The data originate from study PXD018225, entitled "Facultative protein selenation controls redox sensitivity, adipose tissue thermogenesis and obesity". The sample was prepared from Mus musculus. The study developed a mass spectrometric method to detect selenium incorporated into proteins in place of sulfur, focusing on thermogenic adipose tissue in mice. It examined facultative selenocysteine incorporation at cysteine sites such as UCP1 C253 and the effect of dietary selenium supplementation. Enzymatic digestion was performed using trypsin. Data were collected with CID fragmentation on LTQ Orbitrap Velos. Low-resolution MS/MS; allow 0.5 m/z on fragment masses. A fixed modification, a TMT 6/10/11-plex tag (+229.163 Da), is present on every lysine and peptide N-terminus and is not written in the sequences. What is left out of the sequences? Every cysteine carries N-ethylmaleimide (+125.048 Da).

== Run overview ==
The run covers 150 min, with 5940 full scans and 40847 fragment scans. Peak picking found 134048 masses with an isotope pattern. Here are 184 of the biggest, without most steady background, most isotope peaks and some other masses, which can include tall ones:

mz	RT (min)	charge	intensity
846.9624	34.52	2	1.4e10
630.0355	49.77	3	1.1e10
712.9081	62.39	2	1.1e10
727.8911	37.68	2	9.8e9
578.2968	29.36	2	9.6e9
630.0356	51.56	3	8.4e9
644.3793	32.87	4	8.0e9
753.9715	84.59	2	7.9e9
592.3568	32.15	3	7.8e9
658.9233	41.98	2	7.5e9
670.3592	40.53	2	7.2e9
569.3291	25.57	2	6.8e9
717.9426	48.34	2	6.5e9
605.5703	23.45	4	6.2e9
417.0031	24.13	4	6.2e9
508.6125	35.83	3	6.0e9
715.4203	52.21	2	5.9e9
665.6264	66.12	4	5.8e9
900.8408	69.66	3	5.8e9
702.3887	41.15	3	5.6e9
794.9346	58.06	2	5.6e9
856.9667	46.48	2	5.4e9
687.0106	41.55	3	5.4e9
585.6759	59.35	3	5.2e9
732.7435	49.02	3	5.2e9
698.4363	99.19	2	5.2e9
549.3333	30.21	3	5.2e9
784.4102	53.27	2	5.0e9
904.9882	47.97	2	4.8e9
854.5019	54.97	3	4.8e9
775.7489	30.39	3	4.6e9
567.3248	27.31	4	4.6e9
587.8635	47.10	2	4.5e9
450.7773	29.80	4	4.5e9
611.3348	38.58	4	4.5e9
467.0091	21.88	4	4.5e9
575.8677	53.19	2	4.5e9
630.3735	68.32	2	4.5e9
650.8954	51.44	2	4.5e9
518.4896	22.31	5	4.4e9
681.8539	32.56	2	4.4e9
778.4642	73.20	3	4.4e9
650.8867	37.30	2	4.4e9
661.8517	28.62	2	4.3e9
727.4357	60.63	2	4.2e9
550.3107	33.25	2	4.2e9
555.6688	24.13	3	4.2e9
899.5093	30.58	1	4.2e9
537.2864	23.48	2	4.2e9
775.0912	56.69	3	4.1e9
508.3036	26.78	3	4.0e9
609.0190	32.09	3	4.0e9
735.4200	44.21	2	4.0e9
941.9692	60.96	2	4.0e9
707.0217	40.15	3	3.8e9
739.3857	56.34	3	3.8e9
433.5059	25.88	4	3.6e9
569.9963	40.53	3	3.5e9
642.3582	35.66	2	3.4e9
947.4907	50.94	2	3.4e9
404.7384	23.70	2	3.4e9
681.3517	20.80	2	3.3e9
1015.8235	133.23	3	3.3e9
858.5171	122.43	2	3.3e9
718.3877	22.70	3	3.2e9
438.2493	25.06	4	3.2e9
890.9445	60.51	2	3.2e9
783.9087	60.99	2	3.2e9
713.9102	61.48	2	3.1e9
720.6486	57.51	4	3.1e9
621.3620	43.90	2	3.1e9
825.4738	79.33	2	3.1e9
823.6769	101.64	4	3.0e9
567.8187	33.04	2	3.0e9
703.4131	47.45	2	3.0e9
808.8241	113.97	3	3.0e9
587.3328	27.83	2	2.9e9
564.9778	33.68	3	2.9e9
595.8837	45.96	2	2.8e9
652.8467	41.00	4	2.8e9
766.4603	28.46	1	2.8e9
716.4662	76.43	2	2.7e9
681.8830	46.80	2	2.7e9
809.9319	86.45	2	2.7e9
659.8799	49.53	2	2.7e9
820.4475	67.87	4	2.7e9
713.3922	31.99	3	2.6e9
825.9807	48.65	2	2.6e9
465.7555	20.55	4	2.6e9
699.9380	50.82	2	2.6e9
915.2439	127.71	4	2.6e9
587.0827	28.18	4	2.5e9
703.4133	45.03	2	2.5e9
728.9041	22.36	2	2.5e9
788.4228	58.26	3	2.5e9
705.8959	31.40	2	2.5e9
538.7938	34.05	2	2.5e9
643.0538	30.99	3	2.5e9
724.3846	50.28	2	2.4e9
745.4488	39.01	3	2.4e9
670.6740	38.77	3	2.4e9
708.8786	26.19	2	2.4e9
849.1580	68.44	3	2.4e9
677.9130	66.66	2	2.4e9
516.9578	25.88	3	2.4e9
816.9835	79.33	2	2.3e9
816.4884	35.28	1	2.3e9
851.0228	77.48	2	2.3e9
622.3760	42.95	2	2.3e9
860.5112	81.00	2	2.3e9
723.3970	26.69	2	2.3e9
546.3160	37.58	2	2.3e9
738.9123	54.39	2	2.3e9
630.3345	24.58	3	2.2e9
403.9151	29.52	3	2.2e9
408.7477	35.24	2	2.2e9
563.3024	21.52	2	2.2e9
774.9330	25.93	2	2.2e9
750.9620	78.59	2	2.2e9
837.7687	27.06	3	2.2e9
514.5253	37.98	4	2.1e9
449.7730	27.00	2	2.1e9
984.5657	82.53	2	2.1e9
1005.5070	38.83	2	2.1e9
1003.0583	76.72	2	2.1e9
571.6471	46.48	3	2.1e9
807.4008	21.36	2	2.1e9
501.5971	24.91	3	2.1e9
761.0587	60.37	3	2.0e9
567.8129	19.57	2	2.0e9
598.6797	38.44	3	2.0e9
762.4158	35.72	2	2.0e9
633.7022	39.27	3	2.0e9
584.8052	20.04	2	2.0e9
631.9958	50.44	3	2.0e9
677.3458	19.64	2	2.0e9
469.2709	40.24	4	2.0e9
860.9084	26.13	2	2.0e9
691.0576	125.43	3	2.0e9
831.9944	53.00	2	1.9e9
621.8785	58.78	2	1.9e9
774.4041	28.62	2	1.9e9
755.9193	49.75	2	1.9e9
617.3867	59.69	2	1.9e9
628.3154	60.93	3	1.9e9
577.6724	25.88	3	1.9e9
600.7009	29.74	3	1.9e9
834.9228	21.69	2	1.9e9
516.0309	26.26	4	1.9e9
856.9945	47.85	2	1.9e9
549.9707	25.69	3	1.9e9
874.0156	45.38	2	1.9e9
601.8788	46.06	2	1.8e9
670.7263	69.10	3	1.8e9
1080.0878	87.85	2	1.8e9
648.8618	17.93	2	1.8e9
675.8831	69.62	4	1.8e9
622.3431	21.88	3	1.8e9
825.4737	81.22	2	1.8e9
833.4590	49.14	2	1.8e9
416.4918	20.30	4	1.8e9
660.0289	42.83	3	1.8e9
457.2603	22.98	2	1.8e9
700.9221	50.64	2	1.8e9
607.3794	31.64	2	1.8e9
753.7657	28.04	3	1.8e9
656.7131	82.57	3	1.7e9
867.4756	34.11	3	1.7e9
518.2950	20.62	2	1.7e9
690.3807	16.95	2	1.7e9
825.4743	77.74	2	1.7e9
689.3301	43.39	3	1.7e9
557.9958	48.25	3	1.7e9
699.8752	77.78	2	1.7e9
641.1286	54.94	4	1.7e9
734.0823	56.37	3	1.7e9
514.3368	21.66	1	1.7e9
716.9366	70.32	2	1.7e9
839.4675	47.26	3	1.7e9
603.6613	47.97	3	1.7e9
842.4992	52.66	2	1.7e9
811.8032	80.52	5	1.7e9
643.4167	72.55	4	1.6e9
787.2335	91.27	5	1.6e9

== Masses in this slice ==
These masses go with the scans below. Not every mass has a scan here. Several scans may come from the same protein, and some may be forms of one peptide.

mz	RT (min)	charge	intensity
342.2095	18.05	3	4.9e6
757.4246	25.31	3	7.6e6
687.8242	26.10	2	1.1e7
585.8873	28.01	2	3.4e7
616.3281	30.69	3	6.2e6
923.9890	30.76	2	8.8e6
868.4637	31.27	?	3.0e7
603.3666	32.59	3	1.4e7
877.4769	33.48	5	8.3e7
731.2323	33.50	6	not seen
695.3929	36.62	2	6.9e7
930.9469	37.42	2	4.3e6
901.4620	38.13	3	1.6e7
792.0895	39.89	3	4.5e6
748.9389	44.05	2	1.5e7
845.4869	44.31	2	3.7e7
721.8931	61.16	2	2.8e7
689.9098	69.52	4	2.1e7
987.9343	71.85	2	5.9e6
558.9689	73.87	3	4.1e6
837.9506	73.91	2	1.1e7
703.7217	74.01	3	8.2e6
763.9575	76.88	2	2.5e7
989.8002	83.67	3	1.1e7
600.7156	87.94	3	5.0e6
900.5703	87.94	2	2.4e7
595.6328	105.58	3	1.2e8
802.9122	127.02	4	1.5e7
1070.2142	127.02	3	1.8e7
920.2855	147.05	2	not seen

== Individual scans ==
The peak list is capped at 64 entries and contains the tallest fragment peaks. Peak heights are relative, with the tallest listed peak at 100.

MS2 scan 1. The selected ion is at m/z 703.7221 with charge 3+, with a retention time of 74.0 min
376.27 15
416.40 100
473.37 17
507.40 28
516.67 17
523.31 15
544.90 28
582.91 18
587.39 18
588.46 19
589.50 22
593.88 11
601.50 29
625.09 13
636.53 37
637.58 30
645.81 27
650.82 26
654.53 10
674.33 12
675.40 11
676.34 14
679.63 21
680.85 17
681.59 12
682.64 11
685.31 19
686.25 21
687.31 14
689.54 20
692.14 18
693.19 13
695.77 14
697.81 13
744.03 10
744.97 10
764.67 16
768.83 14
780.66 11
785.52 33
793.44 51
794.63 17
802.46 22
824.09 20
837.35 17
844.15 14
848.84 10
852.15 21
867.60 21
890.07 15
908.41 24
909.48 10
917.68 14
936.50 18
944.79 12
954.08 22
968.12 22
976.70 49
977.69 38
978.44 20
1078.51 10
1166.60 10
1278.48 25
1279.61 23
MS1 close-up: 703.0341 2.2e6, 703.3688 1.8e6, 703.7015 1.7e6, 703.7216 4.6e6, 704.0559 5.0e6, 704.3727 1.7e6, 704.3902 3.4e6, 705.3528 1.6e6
Peak identities:
ion	m/z
y6	837.35
y7 +A	908.41
y9 +GI	1078.51
y11 +IS	1278.48
b1 +K	587.39
b3^2+ +ED	416.40
b6^2+ +ISG	544.90
b7^2+ +I	601.50
b8^2+ +A	636.53
b11^2+ +SCV	844.15
b12^2+ +F	917.68
b13^2+ +T	968.12
b10-H2O^2+	785.52
y7 isotope	909.48
y11 isotope	1279.61
Peptide: KEDISGIASCVFTR
Est. probability: 0.99
Other contenders: none found
Protein: Lethal(2) giant larvae protein homolog 1 (Llgl1, Q80Y17)

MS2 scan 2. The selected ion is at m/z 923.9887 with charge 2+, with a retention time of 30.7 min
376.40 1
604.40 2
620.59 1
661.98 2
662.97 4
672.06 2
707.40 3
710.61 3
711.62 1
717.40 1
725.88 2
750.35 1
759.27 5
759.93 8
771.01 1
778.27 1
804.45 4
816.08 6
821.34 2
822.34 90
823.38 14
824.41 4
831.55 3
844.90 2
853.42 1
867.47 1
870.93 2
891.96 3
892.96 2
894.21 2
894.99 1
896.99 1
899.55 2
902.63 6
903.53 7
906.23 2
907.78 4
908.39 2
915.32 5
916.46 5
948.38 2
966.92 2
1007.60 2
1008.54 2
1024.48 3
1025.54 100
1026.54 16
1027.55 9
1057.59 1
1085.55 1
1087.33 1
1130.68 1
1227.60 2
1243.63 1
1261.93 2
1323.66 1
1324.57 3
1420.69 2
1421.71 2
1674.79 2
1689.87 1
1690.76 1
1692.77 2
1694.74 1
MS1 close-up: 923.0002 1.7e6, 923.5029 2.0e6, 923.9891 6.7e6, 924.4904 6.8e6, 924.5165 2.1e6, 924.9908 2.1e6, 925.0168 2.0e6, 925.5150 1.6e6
Peak identities:
ion	m/z
y4	831.55
y6 +PP	1025.54
b5	707.40
b6 +D	822.34
b6-H2O	804.45
b6 isotope	823.38
y6 isotope	1026.54
Peptide: STTTSDPPNICK
Est. probability: 0.99
Other contenders: none found
Protein: Protein PRRC2C (Prrc2c, Q3TLH4)

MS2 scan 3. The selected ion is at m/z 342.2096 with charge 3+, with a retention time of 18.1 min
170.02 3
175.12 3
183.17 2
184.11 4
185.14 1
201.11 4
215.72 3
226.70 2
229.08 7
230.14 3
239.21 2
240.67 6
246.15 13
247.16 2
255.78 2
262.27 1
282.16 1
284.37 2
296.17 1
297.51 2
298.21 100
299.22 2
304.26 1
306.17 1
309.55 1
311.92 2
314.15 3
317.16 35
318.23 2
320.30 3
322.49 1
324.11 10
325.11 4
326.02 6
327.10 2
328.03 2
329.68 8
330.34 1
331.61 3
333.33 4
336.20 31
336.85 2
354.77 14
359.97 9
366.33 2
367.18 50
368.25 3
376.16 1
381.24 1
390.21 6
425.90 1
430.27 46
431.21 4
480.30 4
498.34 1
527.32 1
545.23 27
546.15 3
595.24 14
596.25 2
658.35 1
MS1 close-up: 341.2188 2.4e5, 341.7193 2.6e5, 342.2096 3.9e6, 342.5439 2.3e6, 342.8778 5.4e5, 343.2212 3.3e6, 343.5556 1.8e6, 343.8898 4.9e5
Peak identities:
ion	m/z
y1 +R	175.12
y2 +A	246.15
y3 +A	317.16
y4 +L	430.27
y4^2+	215.72
y5 +D	545.23
y6^2+ +L	329.68
b1 +H	367.18
b1^2+	184.11
b2 +L	480.30
b2^2+	240.67
b3 +D	595.24
b3^2+	298.21
b4^2+ +L	354.77
b5^2+ +A	390.21
y2-NH3	229.08
precursor-H2O^3+	336.20
b1 isotope	368.25
y4 isotope	431.21
y5 isotope	546.15
b3 isotope	596.25
Peptide: HLDLAAR
Est. probability: 0.99
Other contenders: none found
Protein: Mitochondrial inner membrane protein OXA1L (Oxa1l, Q8BGA9)

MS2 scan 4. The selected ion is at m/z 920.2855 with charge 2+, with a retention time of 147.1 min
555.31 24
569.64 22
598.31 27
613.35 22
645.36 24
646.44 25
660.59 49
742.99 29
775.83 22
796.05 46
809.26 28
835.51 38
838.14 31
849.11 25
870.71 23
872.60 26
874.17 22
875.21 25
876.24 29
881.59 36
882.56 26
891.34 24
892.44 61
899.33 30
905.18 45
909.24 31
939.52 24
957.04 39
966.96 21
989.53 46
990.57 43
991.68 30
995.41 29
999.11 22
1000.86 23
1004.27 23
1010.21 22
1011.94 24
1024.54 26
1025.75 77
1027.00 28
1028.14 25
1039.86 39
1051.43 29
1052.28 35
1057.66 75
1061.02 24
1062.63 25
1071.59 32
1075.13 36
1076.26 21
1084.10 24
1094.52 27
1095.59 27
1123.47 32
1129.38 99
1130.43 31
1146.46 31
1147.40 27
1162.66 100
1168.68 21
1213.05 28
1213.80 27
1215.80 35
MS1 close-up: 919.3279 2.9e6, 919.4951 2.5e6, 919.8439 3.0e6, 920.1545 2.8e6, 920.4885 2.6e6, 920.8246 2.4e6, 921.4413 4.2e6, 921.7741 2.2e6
Peak identities: none made
Peptide: not identified

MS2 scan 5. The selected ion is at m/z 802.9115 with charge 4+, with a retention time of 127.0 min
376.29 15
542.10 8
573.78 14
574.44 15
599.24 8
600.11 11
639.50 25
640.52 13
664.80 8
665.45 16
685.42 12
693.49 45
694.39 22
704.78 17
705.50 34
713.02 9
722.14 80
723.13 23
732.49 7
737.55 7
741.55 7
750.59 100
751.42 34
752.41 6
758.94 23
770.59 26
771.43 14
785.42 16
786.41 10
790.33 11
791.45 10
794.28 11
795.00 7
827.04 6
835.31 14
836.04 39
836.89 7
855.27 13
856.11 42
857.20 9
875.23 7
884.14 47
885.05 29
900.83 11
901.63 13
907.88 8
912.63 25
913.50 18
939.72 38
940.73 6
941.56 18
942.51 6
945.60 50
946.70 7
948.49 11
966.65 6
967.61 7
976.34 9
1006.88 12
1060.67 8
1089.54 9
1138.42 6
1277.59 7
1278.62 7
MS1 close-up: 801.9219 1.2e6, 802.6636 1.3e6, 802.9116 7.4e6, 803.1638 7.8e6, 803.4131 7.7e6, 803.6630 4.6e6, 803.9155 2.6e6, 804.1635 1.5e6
Peak identities:
ion	m/z
y1 +K	376.29
y5^2+	542.10
y8^2+ +GMD	693.49
y9^2+ +G	722.14
y10^2+ +G	750.59
y12^2+ +GL	835.31
y13^2+ +M	900.83
y14^2+ +M	966.65
y16^2+ +GM	1060.67
y18^3+ +FL	794.28
b5	732.49
b7 +PF	976.34
b8 +L	1089.54
b10 +GM	1277.59
b12^2+ +MM	770.59
b14^2+ +GL	855.27
b15^2+ +G	884.14
b16^2+ +G	912.63
b18^2+ +GM	1006.88
a7	948.49
b10 isotope	1278.62
Peptide: TGQTDPFLGMMMGLGGGMDFDSKK
Est. probability: 0.99
Other contenders: none found
Protein: NAD-dependent protein deacetylase sirtuin-2 (Sirt2, Q8VDQ8)

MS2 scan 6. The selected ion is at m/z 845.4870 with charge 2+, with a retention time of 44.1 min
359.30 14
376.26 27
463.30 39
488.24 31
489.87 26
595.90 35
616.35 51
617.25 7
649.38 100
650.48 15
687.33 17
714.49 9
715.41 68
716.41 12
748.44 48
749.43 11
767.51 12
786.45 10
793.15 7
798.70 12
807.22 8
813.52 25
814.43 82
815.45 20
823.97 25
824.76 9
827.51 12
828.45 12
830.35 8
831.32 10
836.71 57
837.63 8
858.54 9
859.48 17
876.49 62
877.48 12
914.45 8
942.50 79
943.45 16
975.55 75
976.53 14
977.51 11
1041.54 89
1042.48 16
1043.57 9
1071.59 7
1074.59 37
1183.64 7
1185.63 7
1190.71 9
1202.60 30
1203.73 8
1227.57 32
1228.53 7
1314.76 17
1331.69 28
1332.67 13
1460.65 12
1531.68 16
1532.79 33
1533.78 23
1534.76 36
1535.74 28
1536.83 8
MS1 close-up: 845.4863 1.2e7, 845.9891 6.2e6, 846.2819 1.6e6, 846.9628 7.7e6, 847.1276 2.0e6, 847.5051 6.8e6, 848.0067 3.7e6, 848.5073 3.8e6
Peak identities:
ion	m/z
y1 +K	376.26
y2 +S	463.30
y3 +W	649.38
y4 +V	748.44
y5 +Q	876.49
y6 +V	975.55
y7 +V	1074.59
y8 +Q	1202.60
y9 +E	1331.69
b2 +EE	488.24
b3 +Q	616.35
b4 +V	715.41
b5 +V	814.43
b6 +Q	942.50
b7 +V	1041.54
b8 +W	1227.57
b9 +S	1314.76
y5-H2O	858.54
y5-NH3	859.48
y8-NH3	1185.63
a4	687.33
a5	786.45
a6	914.45
b1 or y1-NH3	359.30
precursor-H2O^2+	836.71
b3 isotope	617.25
y3 isotope	650.48
b4 isotope	716.41
y4 isotope	749.43
b5 isotope	815.45
y5 isotope	877.48
b6 isotope	943.45
y6 isotope	976.53
b7 isotope	1042.48
y8 isotope	1203.73
b8 isotope	1228.53
y9 isotope	1332.67
Peptide: EEQVVQVWSK
Est. probability: 0.99
Other contenders: none found
Protein: Protein PRRC2C (Prrc2c, Q3TLH4)

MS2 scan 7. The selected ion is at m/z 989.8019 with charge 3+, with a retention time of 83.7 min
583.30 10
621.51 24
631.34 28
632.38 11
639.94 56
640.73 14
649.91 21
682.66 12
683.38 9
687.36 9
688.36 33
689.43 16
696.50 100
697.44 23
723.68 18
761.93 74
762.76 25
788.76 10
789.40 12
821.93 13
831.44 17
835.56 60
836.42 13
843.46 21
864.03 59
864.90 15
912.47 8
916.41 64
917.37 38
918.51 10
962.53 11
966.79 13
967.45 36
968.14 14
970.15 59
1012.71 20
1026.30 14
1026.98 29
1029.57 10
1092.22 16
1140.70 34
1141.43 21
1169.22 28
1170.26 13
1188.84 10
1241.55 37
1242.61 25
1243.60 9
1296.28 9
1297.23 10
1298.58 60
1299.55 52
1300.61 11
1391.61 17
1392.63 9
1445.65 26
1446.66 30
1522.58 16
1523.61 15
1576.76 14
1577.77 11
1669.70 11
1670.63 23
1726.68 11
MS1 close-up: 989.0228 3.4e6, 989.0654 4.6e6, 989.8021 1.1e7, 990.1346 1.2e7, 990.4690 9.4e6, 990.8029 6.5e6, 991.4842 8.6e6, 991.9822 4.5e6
Peak identities:
ion	m/z
y4	631.34
y5 +G	688.36
y6 +C	916.41
y7 +I	1029.57
y9 +PD	1241.55
y9^2+	621.51
y10 +G	1298.58
y10^2+	649.91
y11 +F	1445.65
y11^2+	723.68
y12 +M	1576.76
y12^2+	788.76
y17^2+	1092.22
y20^3+ +HGD	831.44
b9^2+	639.94
b10 +I	1391.61
b10^2+	696.50
b11 +M	1522.58
b11^2+	761.93
b12 +F	1669.70
b12^2+	835.56
b13 +G	1726.68
b13^2+	864.03
b14^2+ +P	912.47
b15^2+ +D	970.15
b16^2+ +I	1026.30
b17^2+ +C	1140.70
b18^2+ or y19-H2O^2+	1169.22
y4 isotope	632.38
y5 isotope	689.43
y6 isotope	917.37
y9 isotope	1242.61
y10 isotope	1299.55
b10 isotope	1392.63
b11 isotope	1523.61
y12 isotope	1577.77
Peptide: DMHGDSEYNIMFGPDICGPGTK
Est. probability: 0.99
Other contenders: none found
Protein: Calreticulin (Calr, P14211)

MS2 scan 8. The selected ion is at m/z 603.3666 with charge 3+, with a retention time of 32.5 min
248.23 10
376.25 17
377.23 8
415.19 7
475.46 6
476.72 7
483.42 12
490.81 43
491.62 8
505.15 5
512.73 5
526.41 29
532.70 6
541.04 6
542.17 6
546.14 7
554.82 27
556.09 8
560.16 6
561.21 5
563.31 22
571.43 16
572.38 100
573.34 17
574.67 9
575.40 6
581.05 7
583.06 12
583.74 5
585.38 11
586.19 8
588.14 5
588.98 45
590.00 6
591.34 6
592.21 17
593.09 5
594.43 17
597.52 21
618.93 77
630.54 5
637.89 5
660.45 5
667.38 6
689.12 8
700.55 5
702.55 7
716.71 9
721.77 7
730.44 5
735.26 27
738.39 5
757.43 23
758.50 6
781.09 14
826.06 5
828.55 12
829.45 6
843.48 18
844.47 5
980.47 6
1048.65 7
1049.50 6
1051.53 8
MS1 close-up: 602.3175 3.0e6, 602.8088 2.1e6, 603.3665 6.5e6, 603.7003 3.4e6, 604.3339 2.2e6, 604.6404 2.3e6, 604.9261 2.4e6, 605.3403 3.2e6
Peak identities:
ion	m/z
y1 +K	376.25
y2 +V	475.46
y3 +P	572.38
y4 +Q	700.55
y5^2+ +E	415.19
b7^2+	554.82
b8^2+ +Q	618.93
b9^2+ +P	667.38
precursor-H2O^3+	597.52
y3 isotope	573.34
Peptide: NYIIFVEQPVK
Est. probability: 0.98
Other contenders: none found
Protein: Carotenoid-cleaving dioxygenase, mitochondrial (Bco2, Q99NF1)

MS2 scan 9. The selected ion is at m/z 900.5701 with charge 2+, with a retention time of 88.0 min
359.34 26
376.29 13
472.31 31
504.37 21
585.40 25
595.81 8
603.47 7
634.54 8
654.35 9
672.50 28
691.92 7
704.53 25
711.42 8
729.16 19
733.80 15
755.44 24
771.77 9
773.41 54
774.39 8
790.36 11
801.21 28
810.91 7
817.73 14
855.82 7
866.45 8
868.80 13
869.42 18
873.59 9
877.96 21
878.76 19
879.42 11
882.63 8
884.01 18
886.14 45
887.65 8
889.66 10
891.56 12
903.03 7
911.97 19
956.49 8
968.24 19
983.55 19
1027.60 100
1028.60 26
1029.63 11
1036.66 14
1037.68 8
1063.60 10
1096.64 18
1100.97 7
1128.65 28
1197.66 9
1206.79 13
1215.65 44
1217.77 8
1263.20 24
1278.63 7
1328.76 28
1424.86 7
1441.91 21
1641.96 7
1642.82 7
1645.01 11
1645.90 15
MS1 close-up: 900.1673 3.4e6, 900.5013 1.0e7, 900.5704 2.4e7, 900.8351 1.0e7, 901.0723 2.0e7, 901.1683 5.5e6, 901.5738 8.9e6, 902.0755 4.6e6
Peak identities:
ion	m/z
y1 +K	376.29
y2 +Q	504.37
y3 +V	603.47
y4 +T	704.53
y7 +PLL	1027.60
y8 +T	1128.65
y9 +S	1215.65
y10 +L	1328.76
y11 +I	1441.91
b2 +EI	472.31
b3 +L	585.40
b4 +S	672.50
b5 +T	773.41
b7 +PL	983.55
b8 +L	1096.64
b9 +T	1197.66
b4-H2O	654.35
b5-H2O	755.44
b10-H2O	1278.63
precursor-H2O^2+	891.56
b5 isotope	774.39
y7 isotope	1028.60
Peptide: EILSTPLLTVQK
Est. probability: 0.99
Other contenders: none found
Protein: 5-taurinomethyluridine-[tRNA] synthase subunit MTO1, mitochondrial (Mto1, Q923Z3)

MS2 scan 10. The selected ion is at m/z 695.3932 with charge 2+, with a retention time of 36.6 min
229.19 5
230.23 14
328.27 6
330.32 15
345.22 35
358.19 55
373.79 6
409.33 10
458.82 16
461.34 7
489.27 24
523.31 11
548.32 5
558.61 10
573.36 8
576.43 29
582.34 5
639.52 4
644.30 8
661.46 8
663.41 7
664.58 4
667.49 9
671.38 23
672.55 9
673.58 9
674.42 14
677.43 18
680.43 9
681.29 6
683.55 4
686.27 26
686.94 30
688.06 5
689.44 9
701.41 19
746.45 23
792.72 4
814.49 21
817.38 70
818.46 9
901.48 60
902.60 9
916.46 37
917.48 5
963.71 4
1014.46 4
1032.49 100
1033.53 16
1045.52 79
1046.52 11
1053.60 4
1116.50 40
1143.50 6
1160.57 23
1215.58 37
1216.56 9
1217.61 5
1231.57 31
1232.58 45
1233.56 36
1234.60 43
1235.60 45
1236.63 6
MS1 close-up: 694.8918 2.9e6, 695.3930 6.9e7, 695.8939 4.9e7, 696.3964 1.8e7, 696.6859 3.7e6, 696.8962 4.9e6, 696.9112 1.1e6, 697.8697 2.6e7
Peak identities:
ion	m/z
y3 +AVR	345.22
y5 +VE	573.36
y6 +A	644.30
y7 +G	701.41
y8 +L	814.49
y9 +S	901.48
y10 +M	1032.49
b1 +Q	358.19
b2 +M	489.27
b3 +S	576.43
b4 +L	689.44
b5 +G	746.45
b6 +A	817.38
b7 +V	916.46
b8 +E	1045.52
b9 +A	1116.50
b10 +V	1215.58
y3-NH3	328.27
y10-H2O	1014.46
b4-H2O	671.38
a1	330.32
a2	461.34
a3	548.32
a4	661.46
precursor-H2O^2+	686.27
b4-H2O isotope	672.55
b6 isotope	818.46
y9 isotope	902.60
b7 isotope	917.48
y10 isotope	1033.53
b8 isotope	1046.52
b10 isotope	1216.56
Peptide: QMSLGAVEAVR
Est. probability: 0.99
Other contenders: none found
Protein: Mitochondrial glutathione transporter SLC25A39 (Slc25a39, Q9D8K8)

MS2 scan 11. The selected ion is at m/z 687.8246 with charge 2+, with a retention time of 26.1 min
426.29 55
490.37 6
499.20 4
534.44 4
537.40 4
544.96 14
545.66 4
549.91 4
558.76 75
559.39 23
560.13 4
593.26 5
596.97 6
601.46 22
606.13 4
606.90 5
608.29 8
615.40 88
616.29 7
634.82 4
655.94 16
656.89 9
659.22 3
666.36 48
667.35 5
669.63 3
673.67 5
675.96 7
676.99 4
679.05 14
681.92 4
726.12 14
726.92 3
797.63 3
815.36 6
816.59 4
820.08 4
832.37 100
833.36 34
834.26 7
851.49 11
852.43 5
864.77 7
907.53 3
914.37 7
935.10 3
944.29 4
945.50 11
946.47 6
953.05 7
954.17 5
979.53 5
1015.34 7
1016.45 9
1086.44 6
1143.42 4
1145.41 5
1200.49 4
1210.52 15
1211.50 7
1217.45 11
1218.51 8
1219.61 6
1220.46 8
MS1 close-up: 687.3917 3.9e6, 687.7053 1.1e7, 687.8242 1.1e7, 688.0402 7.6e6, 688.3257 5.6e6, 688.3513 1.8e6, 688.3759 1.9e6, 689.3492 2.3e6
Peak identities:
ion	m/z
y8	1016.45
b3 +ECC	815.36
b4 +V	914.37
b5 +T	1015.34
b6 +A	1086.44
b7 +G	1143.42
b8 +G	1200.49
a2	559.39
precursor-H2O^2+	679.05
Peptide: ECCVTAGGR
Est. probability: 0.90
Other contenders: none found
Protein: U3 small nucleolar RNA-interacting protein 2 (Rrp9, Q91WM3)

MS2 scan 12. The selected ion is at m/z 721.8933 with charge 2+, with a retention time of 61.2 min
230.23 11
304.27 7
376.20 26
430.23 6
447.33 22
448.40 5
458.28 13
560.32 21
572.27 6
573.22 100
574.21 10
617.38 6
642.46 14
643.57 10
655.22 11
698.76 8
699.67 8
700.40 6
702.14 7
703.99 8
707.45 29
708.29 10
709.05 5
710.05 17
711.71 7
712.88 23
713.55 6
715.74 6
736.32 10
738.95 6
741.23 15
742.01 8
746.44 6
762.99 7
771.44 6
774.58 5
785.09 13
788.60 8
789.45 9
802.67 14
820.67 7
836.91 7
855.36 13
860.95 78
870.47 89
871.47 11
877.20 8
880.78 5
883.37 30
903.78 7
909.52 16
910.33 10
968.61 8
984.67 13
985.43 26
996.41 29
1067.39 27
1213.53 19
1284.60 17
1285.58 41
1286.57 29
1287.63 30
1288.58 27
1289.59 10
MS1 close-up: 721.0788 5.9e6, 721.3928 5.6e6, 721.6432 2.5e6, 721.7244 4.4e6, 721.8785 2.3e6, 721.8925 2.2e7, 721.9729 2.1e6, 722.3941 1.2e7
Peak identities:
ion	m/z
y1 +K	376.20
y2 +A	447.33
y3 +L	560.32
y4 +F	707.45
y5 +Y	870.47
y6 +D	985.43
b1 +C	458.28
b2 +D	573.22
b3 +Y	736.32
b4 +F	883.37
b5 +L	996.41
b6 +A	1067.39
a4	855.36
precursor-H2O^2+	712.88
y2 isotope	448.40
b2 isotope	574.21
y5 isotope	871.47
Peptide: CDYFLAK
Est. probability: 0.99
Other contenders: none found
Protein: E3 ubiquitin-protein ligase TRIM32 (Trim32, Q8CH72)

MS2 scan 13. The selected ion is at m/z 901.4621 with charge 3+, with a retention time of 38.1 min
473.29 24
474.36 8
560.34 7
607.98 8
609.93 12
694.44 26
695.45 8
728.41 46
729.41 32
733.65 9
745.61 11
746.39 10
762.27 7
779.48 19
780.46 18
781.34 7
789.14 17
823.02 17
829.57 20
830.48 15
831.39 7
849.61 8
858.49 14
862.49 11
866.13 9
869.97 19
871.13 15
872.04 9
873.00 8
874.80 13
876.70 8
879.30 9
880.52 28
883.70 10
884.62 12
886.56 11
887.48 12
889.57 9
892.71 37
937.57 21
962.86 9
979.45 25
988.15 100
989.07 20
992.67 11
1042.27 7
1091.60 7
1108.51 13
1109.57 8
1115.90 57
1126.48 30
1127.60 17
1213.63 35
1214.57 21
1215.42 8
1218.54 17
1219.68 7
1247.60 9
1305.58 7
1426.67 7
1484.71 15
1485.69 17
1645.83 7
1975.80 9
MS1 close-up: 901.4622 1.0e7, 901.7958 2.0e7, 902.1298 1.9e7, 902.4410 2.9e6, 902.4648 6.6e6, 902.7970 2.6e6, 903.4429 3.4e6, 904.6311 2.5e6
Peak identities:
ion	m/z
y2 +PK	473.29
y3 +S	560.34
y5 +PA	728.41
y6 +T	829.57
y7 +Y	992.67
y9 +PE	1218.54
y9^2+	609.93
y10 +S	1305.58
y12^2+ +PS	745.61
y13^2+ +S	789.14
y16^2+ +PSY	962.86
b5	779.48
b8 +PSY	1126.48
b9 +S	1213.63
b12 +PSS	1484.71
b15^2+ +PEY	937.57
b16^2+ +T	988.15
b19^2+ +PAS	1115.90
b6-H2O	858.49
b8-H2O	1108.51
y2 isotope	474.36
b8-H2O isotope	1109.57
b8 isotope	1127.60
b9 isotope	1214.57
y9 isotope	1219.68
Peptide: YTPTSPSYSPSSPEYTPASPK
Est. probability: 0.99
Other contenders: none found
Protein: DNA-directed RNA polymerase II subunit RPB1 (Polr2a, P08775)

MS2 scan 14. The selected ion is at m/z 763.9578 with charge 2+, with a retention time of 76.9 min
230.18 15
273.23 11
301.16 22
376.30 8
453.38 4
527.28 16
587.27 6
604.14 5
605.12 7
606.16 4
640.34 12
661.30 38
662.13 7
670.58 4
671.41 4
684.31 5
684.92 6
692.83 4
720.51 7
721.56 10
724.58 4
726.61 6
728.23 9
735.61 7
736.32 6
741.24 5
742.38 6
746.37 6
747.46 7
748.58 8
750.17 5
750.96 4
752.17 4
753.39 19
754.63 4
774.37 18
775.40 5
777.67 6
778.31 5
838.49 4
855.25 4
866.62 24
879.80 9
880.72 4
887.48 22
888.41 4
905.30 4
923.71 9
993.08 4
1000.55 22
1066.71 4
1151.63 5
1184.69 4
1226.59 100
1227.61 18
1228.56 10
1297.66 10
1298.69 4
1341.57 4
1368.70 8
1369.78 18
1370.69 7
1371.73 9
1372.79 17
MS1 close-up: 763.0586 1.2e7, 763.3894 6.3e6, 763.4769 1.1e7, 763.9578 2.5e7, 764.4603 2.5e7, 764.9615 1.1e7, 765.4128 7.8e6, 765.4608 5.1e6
Peak identities:
ion	m/z
y1 +K	376.30
y3 +GC	661.30
y4 +L	774.37
y5 +L	887.48
y6 +I	1000.55
y8 +PE	1226.59
b1 +A	301.16
b3 +PE	527.28
b4 +I	640.34
b5 +L	753.39
b6 +L	866.62
b7 +G	923.71
b8 +C	1151.63
y2-NH3	587.27
a1	273.23
a6	838.49
y3 isotope	662.13
y4 isotope	775.40
y5 isotope	888.41
y8 isotope	1227.61
Peptide: APEILLGCK
Est. probability: 0.99
Other contenders: none found
Protein: Cyclin-dependent kinase 2 (Cdk2, P97377)

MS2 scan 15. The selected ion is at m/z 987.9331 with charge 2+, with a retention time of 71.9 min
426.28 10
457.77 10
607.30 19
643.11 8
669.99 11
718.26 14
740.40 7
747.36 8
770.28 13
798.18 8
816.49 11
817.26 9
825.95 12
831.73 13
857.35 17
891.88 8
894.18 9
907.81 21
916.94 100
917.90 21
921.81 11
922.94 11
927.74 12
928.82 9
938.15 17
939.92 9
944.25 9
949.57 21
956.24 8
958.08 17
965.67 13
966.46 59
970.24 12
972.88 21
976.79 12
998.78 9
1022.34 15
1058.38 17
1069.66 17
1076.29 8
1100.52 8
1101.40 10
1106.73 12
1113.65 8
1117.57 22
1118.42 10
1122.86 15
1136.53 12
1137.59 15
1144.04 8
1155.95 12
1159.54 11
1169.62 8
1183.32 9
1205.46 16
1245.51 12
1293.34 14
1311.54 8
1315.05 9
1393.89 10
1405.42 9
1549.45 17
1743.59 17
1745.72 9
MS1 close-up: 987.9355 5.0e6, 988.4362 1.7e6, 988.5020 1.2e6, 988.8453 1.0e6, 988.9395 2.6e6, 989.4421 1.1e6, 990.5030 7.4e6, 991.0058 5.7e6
Peak identities: none made
Peptide: no reliable match

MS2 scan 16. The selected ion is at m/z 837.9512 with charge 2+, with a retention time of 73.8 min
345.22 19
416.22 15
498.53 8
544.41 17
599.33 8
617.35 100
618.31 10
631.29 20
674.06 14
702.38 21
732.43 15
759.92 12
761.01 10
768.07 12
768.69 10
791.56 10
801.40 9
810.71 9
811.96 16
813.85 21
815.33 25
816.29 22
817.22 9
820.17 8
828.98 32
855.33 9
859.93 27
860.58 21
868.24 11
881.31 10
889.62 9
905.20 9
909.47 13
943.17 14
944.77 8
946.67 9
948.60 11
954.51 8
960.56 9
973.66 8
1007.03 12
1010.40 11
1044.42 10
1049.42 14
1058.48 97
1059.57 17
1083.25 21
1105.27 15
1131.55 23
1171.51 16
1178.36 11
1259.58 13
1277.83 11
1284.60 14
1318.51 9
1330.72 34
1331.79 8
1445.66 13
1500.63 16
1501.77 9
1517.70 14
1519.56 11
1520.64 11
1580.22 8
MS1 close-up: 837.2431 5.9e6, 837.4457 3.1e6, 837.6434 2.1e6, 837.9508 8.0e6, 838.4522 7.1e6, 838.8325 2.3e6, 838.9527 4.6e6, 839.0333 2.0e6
Peak identities:
ion	m/z
y5	617.35
y6 +D	732.43
y7 +Q	860.58
y8 +I	973.66
y9 +A	1044.42
y10 +S	1131.55
y11 +Q	1259.58
y12 +A	1330.72
b1 +D	345.22
b2 +A	416.22
b3 +Q	544.41
b4 +S	631.29
b5 +A	702.38
b6 +I	815.33
b8 +QD	1058.48
b9 +L	1171.51
b10 +L	1284.60
b12 +SE	1500.63
y5-H2O	599.33
precursor-H2O^2+	828.98
y5 isotope	618.31
b8 isotope	1059.57
y12 isotope	1331.79
b12 isotope	1501.77
Peptide: DAQSAIQDLLSER
Est. probability: 0.99
Other contenders: none found
Protein: Golgin-45 (Blzf1, Q8R2X8)

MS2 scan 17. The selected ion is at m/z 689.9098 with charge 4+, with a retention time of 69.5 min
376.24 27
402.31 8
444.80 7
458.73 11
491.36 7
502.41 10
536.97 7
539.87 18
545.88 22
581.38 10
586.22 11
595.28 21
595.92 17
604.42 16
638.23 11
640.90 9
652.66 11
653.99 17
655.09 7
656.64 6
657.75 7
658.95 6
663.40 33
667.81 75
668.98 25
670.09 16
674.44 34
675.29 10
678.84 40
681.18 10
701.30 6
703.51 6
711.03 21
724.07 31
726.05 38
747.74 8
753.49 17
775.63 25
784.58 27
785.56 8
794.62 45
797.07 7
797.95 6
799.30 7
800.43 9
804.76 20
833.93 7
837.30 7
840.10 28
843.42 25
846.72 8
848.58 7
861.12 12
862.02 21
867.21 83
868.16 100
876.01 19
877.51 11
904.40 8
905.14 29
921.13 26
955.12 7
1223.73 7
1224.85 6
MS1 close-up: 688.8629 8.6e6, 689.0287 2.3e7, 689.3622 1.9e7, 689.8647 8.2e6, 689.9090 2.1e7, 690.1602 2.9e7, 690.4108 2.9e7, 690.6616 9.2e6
Peak identities:
ion	m/z
y1 +K	376.24
y2 +D	491.36
y3 +K	848.58
y5^2+ +MV	539.87
y6^2+ +E	604.42
y7^2+ +V	653.99
y8^2+ +N	711.03
y9^2+ +F	784.58
y10^2+ +V	833.93
y11^2+ +S	877.51
y12^2+ +S	921.13
b3^2+ +DKT	402.31
b4^2+ +L	458.73
b5^2+ +S	502.41
b6^2+ +S	545.88
b9^2+ +VFN	726.05
b11^2+ +VE	840.10
b13^2+ +MV	955.12
b15^3+ +KD	794.62
a2	674.44
Peptide: DKTLSSVFNVEMVKDK
Est. probability: 0.99
Other contenders: none found
Protein: ATP synthase mitochondrial F1 complex assembly factor 1 (Atpaf1, Q811I0)

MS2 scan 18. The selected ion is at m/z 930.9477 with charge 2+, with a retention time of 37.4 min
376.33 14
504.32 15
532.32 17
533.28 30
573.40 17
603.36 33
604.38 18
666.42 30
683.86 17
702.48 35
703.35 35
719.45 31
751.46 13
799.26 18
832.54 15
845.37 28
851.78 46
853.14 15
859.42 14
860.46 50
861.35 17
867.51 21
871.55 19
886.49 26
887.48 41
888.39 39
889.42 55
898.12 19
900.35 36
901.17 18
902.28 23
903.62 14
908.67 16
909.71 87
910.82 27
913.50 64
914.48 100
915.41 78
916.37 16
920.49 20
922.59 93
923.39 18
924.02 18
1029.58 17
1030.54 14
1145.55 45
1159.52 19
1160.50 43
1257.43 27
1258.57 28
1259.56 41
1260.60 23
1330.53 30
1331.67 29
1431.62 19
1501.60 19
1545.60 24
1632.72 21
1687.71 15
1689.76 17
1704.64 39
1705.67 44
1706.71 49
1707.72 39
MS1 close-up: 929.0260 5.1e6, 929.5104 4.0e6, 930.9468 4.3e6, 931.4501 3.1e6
Peak identities:
ion	m/z
y6	832.54
y8 +CV	1159.52
y9 +V	1258.57
b3 +SNT	532.32
b4 +A	603.36
b5 +V	702.48
b7 +CV	1029.58
b8 +C	1257.43
a3	504.32
Peptide: SNTAVCVCNESVR
Est. probability: 0.90
Other contenders: none found
Protein: Rho GTPase-activating protein 21 (Arhgap21, Q6DFV3)

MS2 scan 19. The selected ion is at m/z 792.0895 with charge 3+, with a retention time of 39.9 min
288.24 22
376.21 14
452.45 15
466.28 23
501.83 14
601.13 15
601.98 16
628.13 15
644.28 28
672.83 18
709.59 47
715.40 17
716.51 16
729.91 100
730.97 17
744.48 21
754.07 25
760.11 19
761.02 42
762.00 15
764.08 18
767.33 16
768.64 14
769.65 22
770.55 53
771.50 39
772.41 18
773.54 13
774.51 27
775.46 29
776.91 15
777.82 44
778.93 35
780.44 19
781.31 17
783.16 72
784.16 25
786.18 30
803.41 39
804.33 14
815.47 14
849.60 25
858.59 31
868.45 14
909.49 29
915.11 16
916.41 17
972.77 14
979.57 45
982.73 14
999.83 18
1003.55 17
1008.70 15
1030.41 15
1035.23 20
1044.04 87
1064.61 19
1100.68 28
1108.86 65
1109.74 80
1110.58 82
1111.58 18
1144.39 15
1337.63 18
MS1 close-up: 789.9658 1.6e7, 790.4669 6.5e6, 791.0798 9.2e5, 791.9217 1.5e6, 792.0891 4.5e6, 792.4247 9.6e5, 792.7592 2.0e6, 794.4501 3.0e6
Peak identities:
ion	m/z
y2 +LR	288.24
y8	916.41
y9 +N	1030.41
y16^2+	1008.70
b4^2+	466.28
b5^2+ +A	501.83
b7^2+ +CG	644.28
b9^2+ +GN	729.91
b12^2+ +LGS	858.59
b13^2+ +I	915.11
b14^2+ +E	979.57
b15^2+ +E	1044.04
b16^2+ +L	1100.68
b12-H2O^2+	849.60
b15-H2O^2+	1035.23
a3	775.46
b8^2+ or y16^3+	672.83
y7 or b3	803.41
Peptide: EKSQACGGNLGSIEELR
Est. probability: 0.99
Other contenders: none found
Protein: Serine/threonine-protein kinase 24 (Stk24, Q99KH8)

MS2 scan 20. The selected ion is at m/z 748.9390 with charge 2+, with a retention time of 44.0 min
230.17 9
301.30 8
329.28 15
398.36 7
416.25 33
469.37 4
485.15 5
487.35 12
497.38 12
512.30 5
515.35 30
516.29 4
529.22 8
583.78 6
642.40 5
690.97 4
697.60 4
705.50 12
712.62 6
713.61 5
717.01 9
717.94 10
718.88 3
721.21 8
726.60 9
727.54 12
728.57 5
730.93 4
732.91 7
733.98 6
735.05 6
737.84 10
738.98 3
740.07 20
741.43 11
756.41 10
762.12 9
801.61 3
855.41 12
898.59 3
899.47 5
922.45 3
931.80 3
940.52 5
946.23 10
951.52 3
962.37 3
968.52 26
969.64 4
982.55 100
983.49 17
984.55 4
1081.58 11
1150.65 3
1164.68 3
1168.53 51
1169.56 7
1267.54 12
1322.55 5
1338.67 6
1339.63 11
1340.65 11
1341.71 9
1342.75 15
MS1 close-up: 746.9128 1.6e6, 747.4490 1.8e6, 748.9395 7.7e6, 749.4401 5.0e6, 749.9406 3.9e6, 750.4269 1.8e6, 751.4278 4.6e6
Peak identities:
ion	m/z
y5	529.22
y6 +L	642.40
y7 +N	756.41
y9 +PE	982.55
y10 +V	1081.58
y11 +S	1168.53
b1 +V	329.28
b2 +S	416.25
b3 +V	515.35
b5 +PE	741.43
b6 +N	855.41
b7 +L	968.52
b9 +PV	1164.68
y5-NH3	512.30
y11-H2O	1150.65
b2-H2O	398.36
b3-H2O	497.38
b7-NH3	951.52
a1	301.30
a3	487.35
a7	940.52
precursor-H2O^2+	740.07
b3 isotope	516.29
b7 isotope	969.64
y9 isotope	983.49
y11 isotope	1169.56
Peptide: VSVPENLPVGTR
Est. probability: 0.99
Other contenders: none found
Protein: a variant or close relative of Protocadherin gamma subfamily A, 7 (Pcdhga7, Q6DD96)

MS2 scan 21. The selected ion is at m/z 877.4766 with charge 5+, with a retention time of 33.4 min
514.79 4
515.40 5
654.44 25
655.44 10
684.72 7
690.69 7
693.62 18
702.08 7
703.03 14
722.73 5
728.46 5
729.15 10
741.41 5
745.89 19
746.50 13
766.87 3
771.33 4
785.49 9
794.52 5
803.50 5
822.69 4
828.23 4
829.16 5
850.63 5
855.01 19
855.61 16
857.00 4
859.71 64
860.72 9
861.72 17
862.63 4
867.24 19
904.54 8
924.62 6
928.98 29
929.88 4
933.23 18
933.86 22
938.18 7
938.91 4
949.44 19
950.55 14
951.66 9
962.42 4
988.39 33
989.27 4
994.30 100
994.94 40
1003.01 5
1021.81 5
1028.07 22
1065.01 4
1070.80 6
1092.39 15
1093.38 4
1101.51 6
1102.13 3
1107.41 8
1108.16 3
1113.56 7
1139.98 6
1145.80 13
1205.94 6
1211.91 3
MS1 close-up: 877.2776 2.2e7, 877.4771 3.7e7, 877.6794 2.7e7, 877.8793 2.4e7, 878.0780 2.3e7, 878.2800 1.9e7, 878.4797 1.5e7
Peak identities:
ion	m/z
y5	867.24
y14^2+	928.98
y21^3+	861.72
y25^3+	994.30
b4	654.44
b7 +PPT	949.44
b4 isotope	655.44
b7 isotope	950.55
Peptide: QPQAPPTPQQTPATQTQGLPTQAQATPQHQQQHLLK as its M+1 isotope
Est. probability: 0.45
Other contenders: none found
Protein: AP2-associated protein kinase 1 (Aak1, Q3UHJ0), if the peptide is right

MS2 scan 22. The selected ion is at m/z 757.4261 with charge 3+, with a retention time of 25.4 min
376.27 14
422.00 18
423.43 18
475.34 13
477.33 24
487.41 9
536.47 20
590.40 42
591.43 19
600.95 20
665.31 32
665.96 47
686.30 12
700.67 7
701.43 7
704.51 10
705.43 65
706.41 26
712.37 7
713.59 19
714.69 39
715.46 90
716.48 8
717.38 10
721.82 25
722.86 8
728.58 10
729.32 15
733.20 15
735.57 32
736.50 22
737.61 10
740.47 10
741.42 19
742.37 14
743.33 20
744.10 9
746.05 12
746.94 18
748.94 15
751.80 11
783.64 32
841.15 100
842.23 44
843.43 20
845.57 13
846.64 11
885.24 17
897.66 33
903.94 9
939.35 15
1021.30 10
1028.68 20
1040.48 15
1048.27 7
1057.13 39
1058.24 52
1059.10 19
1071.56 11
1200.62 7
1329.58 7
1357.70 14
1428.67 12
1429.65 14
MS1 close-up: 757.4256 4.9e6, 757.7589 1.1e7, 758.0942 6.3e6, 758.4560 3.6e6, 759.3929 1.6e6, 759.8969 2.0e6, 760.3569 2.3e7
Peak identities:
ion	m/z
y1 +K	376.27
y2 +T	477.33
y3 +L	590.40
y4 +D	705.43
y5^2+ +H	422.00
y10^2+	713.59
b3 +EKE	845.57
b3^2+	423.43
b5 +PE	1071.56
b6 +E	1200.62
b7 +E	1329.58
b8 +V	1428.67
b8^2+	714.69
b9^2+ +H	783.64
b10^2+ +D	841.15
b11^2+ +L	897.66
y10-H2O^2+	704.51
b7^2+ or y9^2+	665.31
precursor-H2O^3+	751.80
y3 isotope	591.43
y4 isotope	706.41
Peptide: EKEPEEEVHDLTK
Est. probability: 0.99
Other contenders: none found
Protein: Fermitin family homolog 3 (Fermt3, Q8K1B8)

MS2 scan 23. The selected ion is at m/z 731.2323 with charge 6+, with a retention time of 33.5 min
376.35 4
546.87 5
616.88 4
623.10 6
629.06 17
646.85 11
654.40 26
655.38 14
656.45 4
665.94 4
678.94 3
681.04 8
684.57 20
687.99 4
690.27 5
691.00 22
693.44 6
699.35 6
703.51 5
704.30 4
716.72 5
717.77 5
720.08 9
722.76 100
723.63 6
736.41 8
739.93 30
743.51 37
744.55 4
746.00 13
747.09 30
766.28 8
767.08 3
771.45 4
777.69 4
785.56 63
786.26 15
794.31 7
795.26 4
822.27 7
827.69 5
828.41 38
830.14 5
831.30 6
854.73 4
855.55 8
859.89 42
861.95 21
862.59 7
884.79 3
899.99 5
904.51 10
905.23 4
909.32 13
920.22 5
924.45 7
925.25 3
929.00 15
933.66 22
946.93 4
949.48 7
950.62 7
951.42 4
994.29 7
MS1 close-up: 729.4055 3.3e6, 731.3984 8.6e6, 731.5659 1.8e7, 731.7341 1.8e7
Peak identities:
ion	m/z
y1 +K	376.35
y10^2+	743.51
y14^2+	929.00
y19^3+	785.56
y22^3+ +QTQ	904.51
b4	654.40
b7 +PPT	949.48
b4 isotope	655.38
Peptide: QPQAPPTPQQTPATQTQGLPTQAQATPQHQQQHLLK
Est. probability: 0.90
Other contenders: none found
Protein: AP2-associated protein kinase 1 (Aak1, Q3UHJ0)

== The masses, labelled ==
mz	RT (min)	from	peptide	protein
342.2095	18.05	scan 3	HLDLAAR	Oxa1l
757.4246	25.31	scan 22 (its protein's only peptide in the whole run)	EKEPEEEVHDLTK	Fermt3 (rests on one peptide)
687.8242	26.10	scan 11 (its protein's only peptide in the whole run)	ECCVTAGGR	Rrp9 (rests on one peptide)
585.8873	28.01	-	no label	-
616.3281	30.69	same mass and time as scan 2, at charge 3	STTTSDPPNICK	Prrc2c
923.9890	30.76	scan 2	STTTSDPPNICK	Prrc2c
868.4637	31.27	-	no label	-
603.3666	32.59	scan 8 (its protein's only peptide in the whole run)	NYIIFVEQPVK	Bco2 (rests on one peptide)
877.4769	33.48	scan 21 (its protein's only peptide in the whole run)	QPQAPPTPQQTPATQTQGLPTQAQATPQHQQQHLLK as its M+1 isotope (only a guess)	Aak1, if the peptide is right (rests on one peptide)
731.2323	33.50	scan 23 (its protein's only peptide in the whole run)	QPQAPPTPQQTPATQTQGLPTQAQATPQHQQQHLLK	Aak1 (rests on one peptide)
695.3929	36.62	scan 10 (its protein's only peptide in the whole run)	QMSLGAVEAVR	Slc25a39 (rests on one peptide)
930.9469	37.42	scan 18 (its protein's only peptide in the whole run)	SNTAVCVCNESVR	Arhgap21 (rests on one peptide)
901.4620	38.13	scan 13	YTPTSPSYSPSSPEYTPASPK	Polr2a
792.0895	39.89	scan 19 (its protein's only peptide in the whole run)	EKSQACGGNLGSIEELR	Stk24 (rests on one peptide)
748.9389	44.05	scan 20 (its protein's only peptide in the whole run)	VSVPENLPVGTR	a variant or close relative of Pcdhga7 (rests on one peptide)
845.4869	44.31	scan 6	EEQVVQVWSK	Prrc2c
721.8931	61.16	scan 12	CDYFLAK	Trim32
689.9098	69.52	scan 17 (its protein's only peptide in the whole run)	DKTLSSVFNVEMVKDK	Atpaf1 (rests on one peptide)
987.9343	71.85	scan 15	no label	-
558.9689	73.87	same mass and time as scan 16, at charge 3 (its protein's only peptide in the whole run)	DAQSAIQDLLSER	Blzf1 (rests on one peptide)
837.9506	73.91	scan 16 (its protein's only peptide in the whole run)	DAQSAIQDLLSER	Blzf1 (rests on one peptide)
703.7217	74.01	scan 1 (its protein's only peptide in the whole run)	KEDISGIASCVFTR	Llgl1 (rests on one peptide)
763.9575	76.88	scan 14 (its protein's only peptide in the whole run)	APEILLGCK	Cdk2 (rests on one peptide)
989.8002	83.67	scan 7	DMHGDSEYNIMFGPDICGPGTK	Calr
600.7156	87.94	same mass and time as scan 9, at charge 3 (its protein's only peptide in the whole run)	EILSTPLLTVQK	Mto1 (rests on one peptide)
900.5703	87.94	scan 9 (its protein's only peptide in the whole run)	EILSTPLLTVQK	Mto1 (rests on one peptide)
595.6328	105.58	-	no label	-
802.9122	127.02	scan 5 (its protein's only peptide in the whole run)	TGQTDPFLGMMMGLGGGMDFDSKK	Sirt2 (rests on one peptide)
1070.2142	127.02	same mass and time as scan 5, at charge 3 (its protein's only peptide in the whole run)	TGQTDPFLGMMMGLGGGMDFDSKK	Sirt2 (rests on one peptide)
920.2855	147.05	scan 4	no label	-

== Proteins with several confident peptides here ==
- Scans 2 and 6: 2 peptides of Protein PRRC2C (Prrc2c, Q3TLH4). These scans cover residues 1675-1684 and 2282-2293 of its 2846 residues.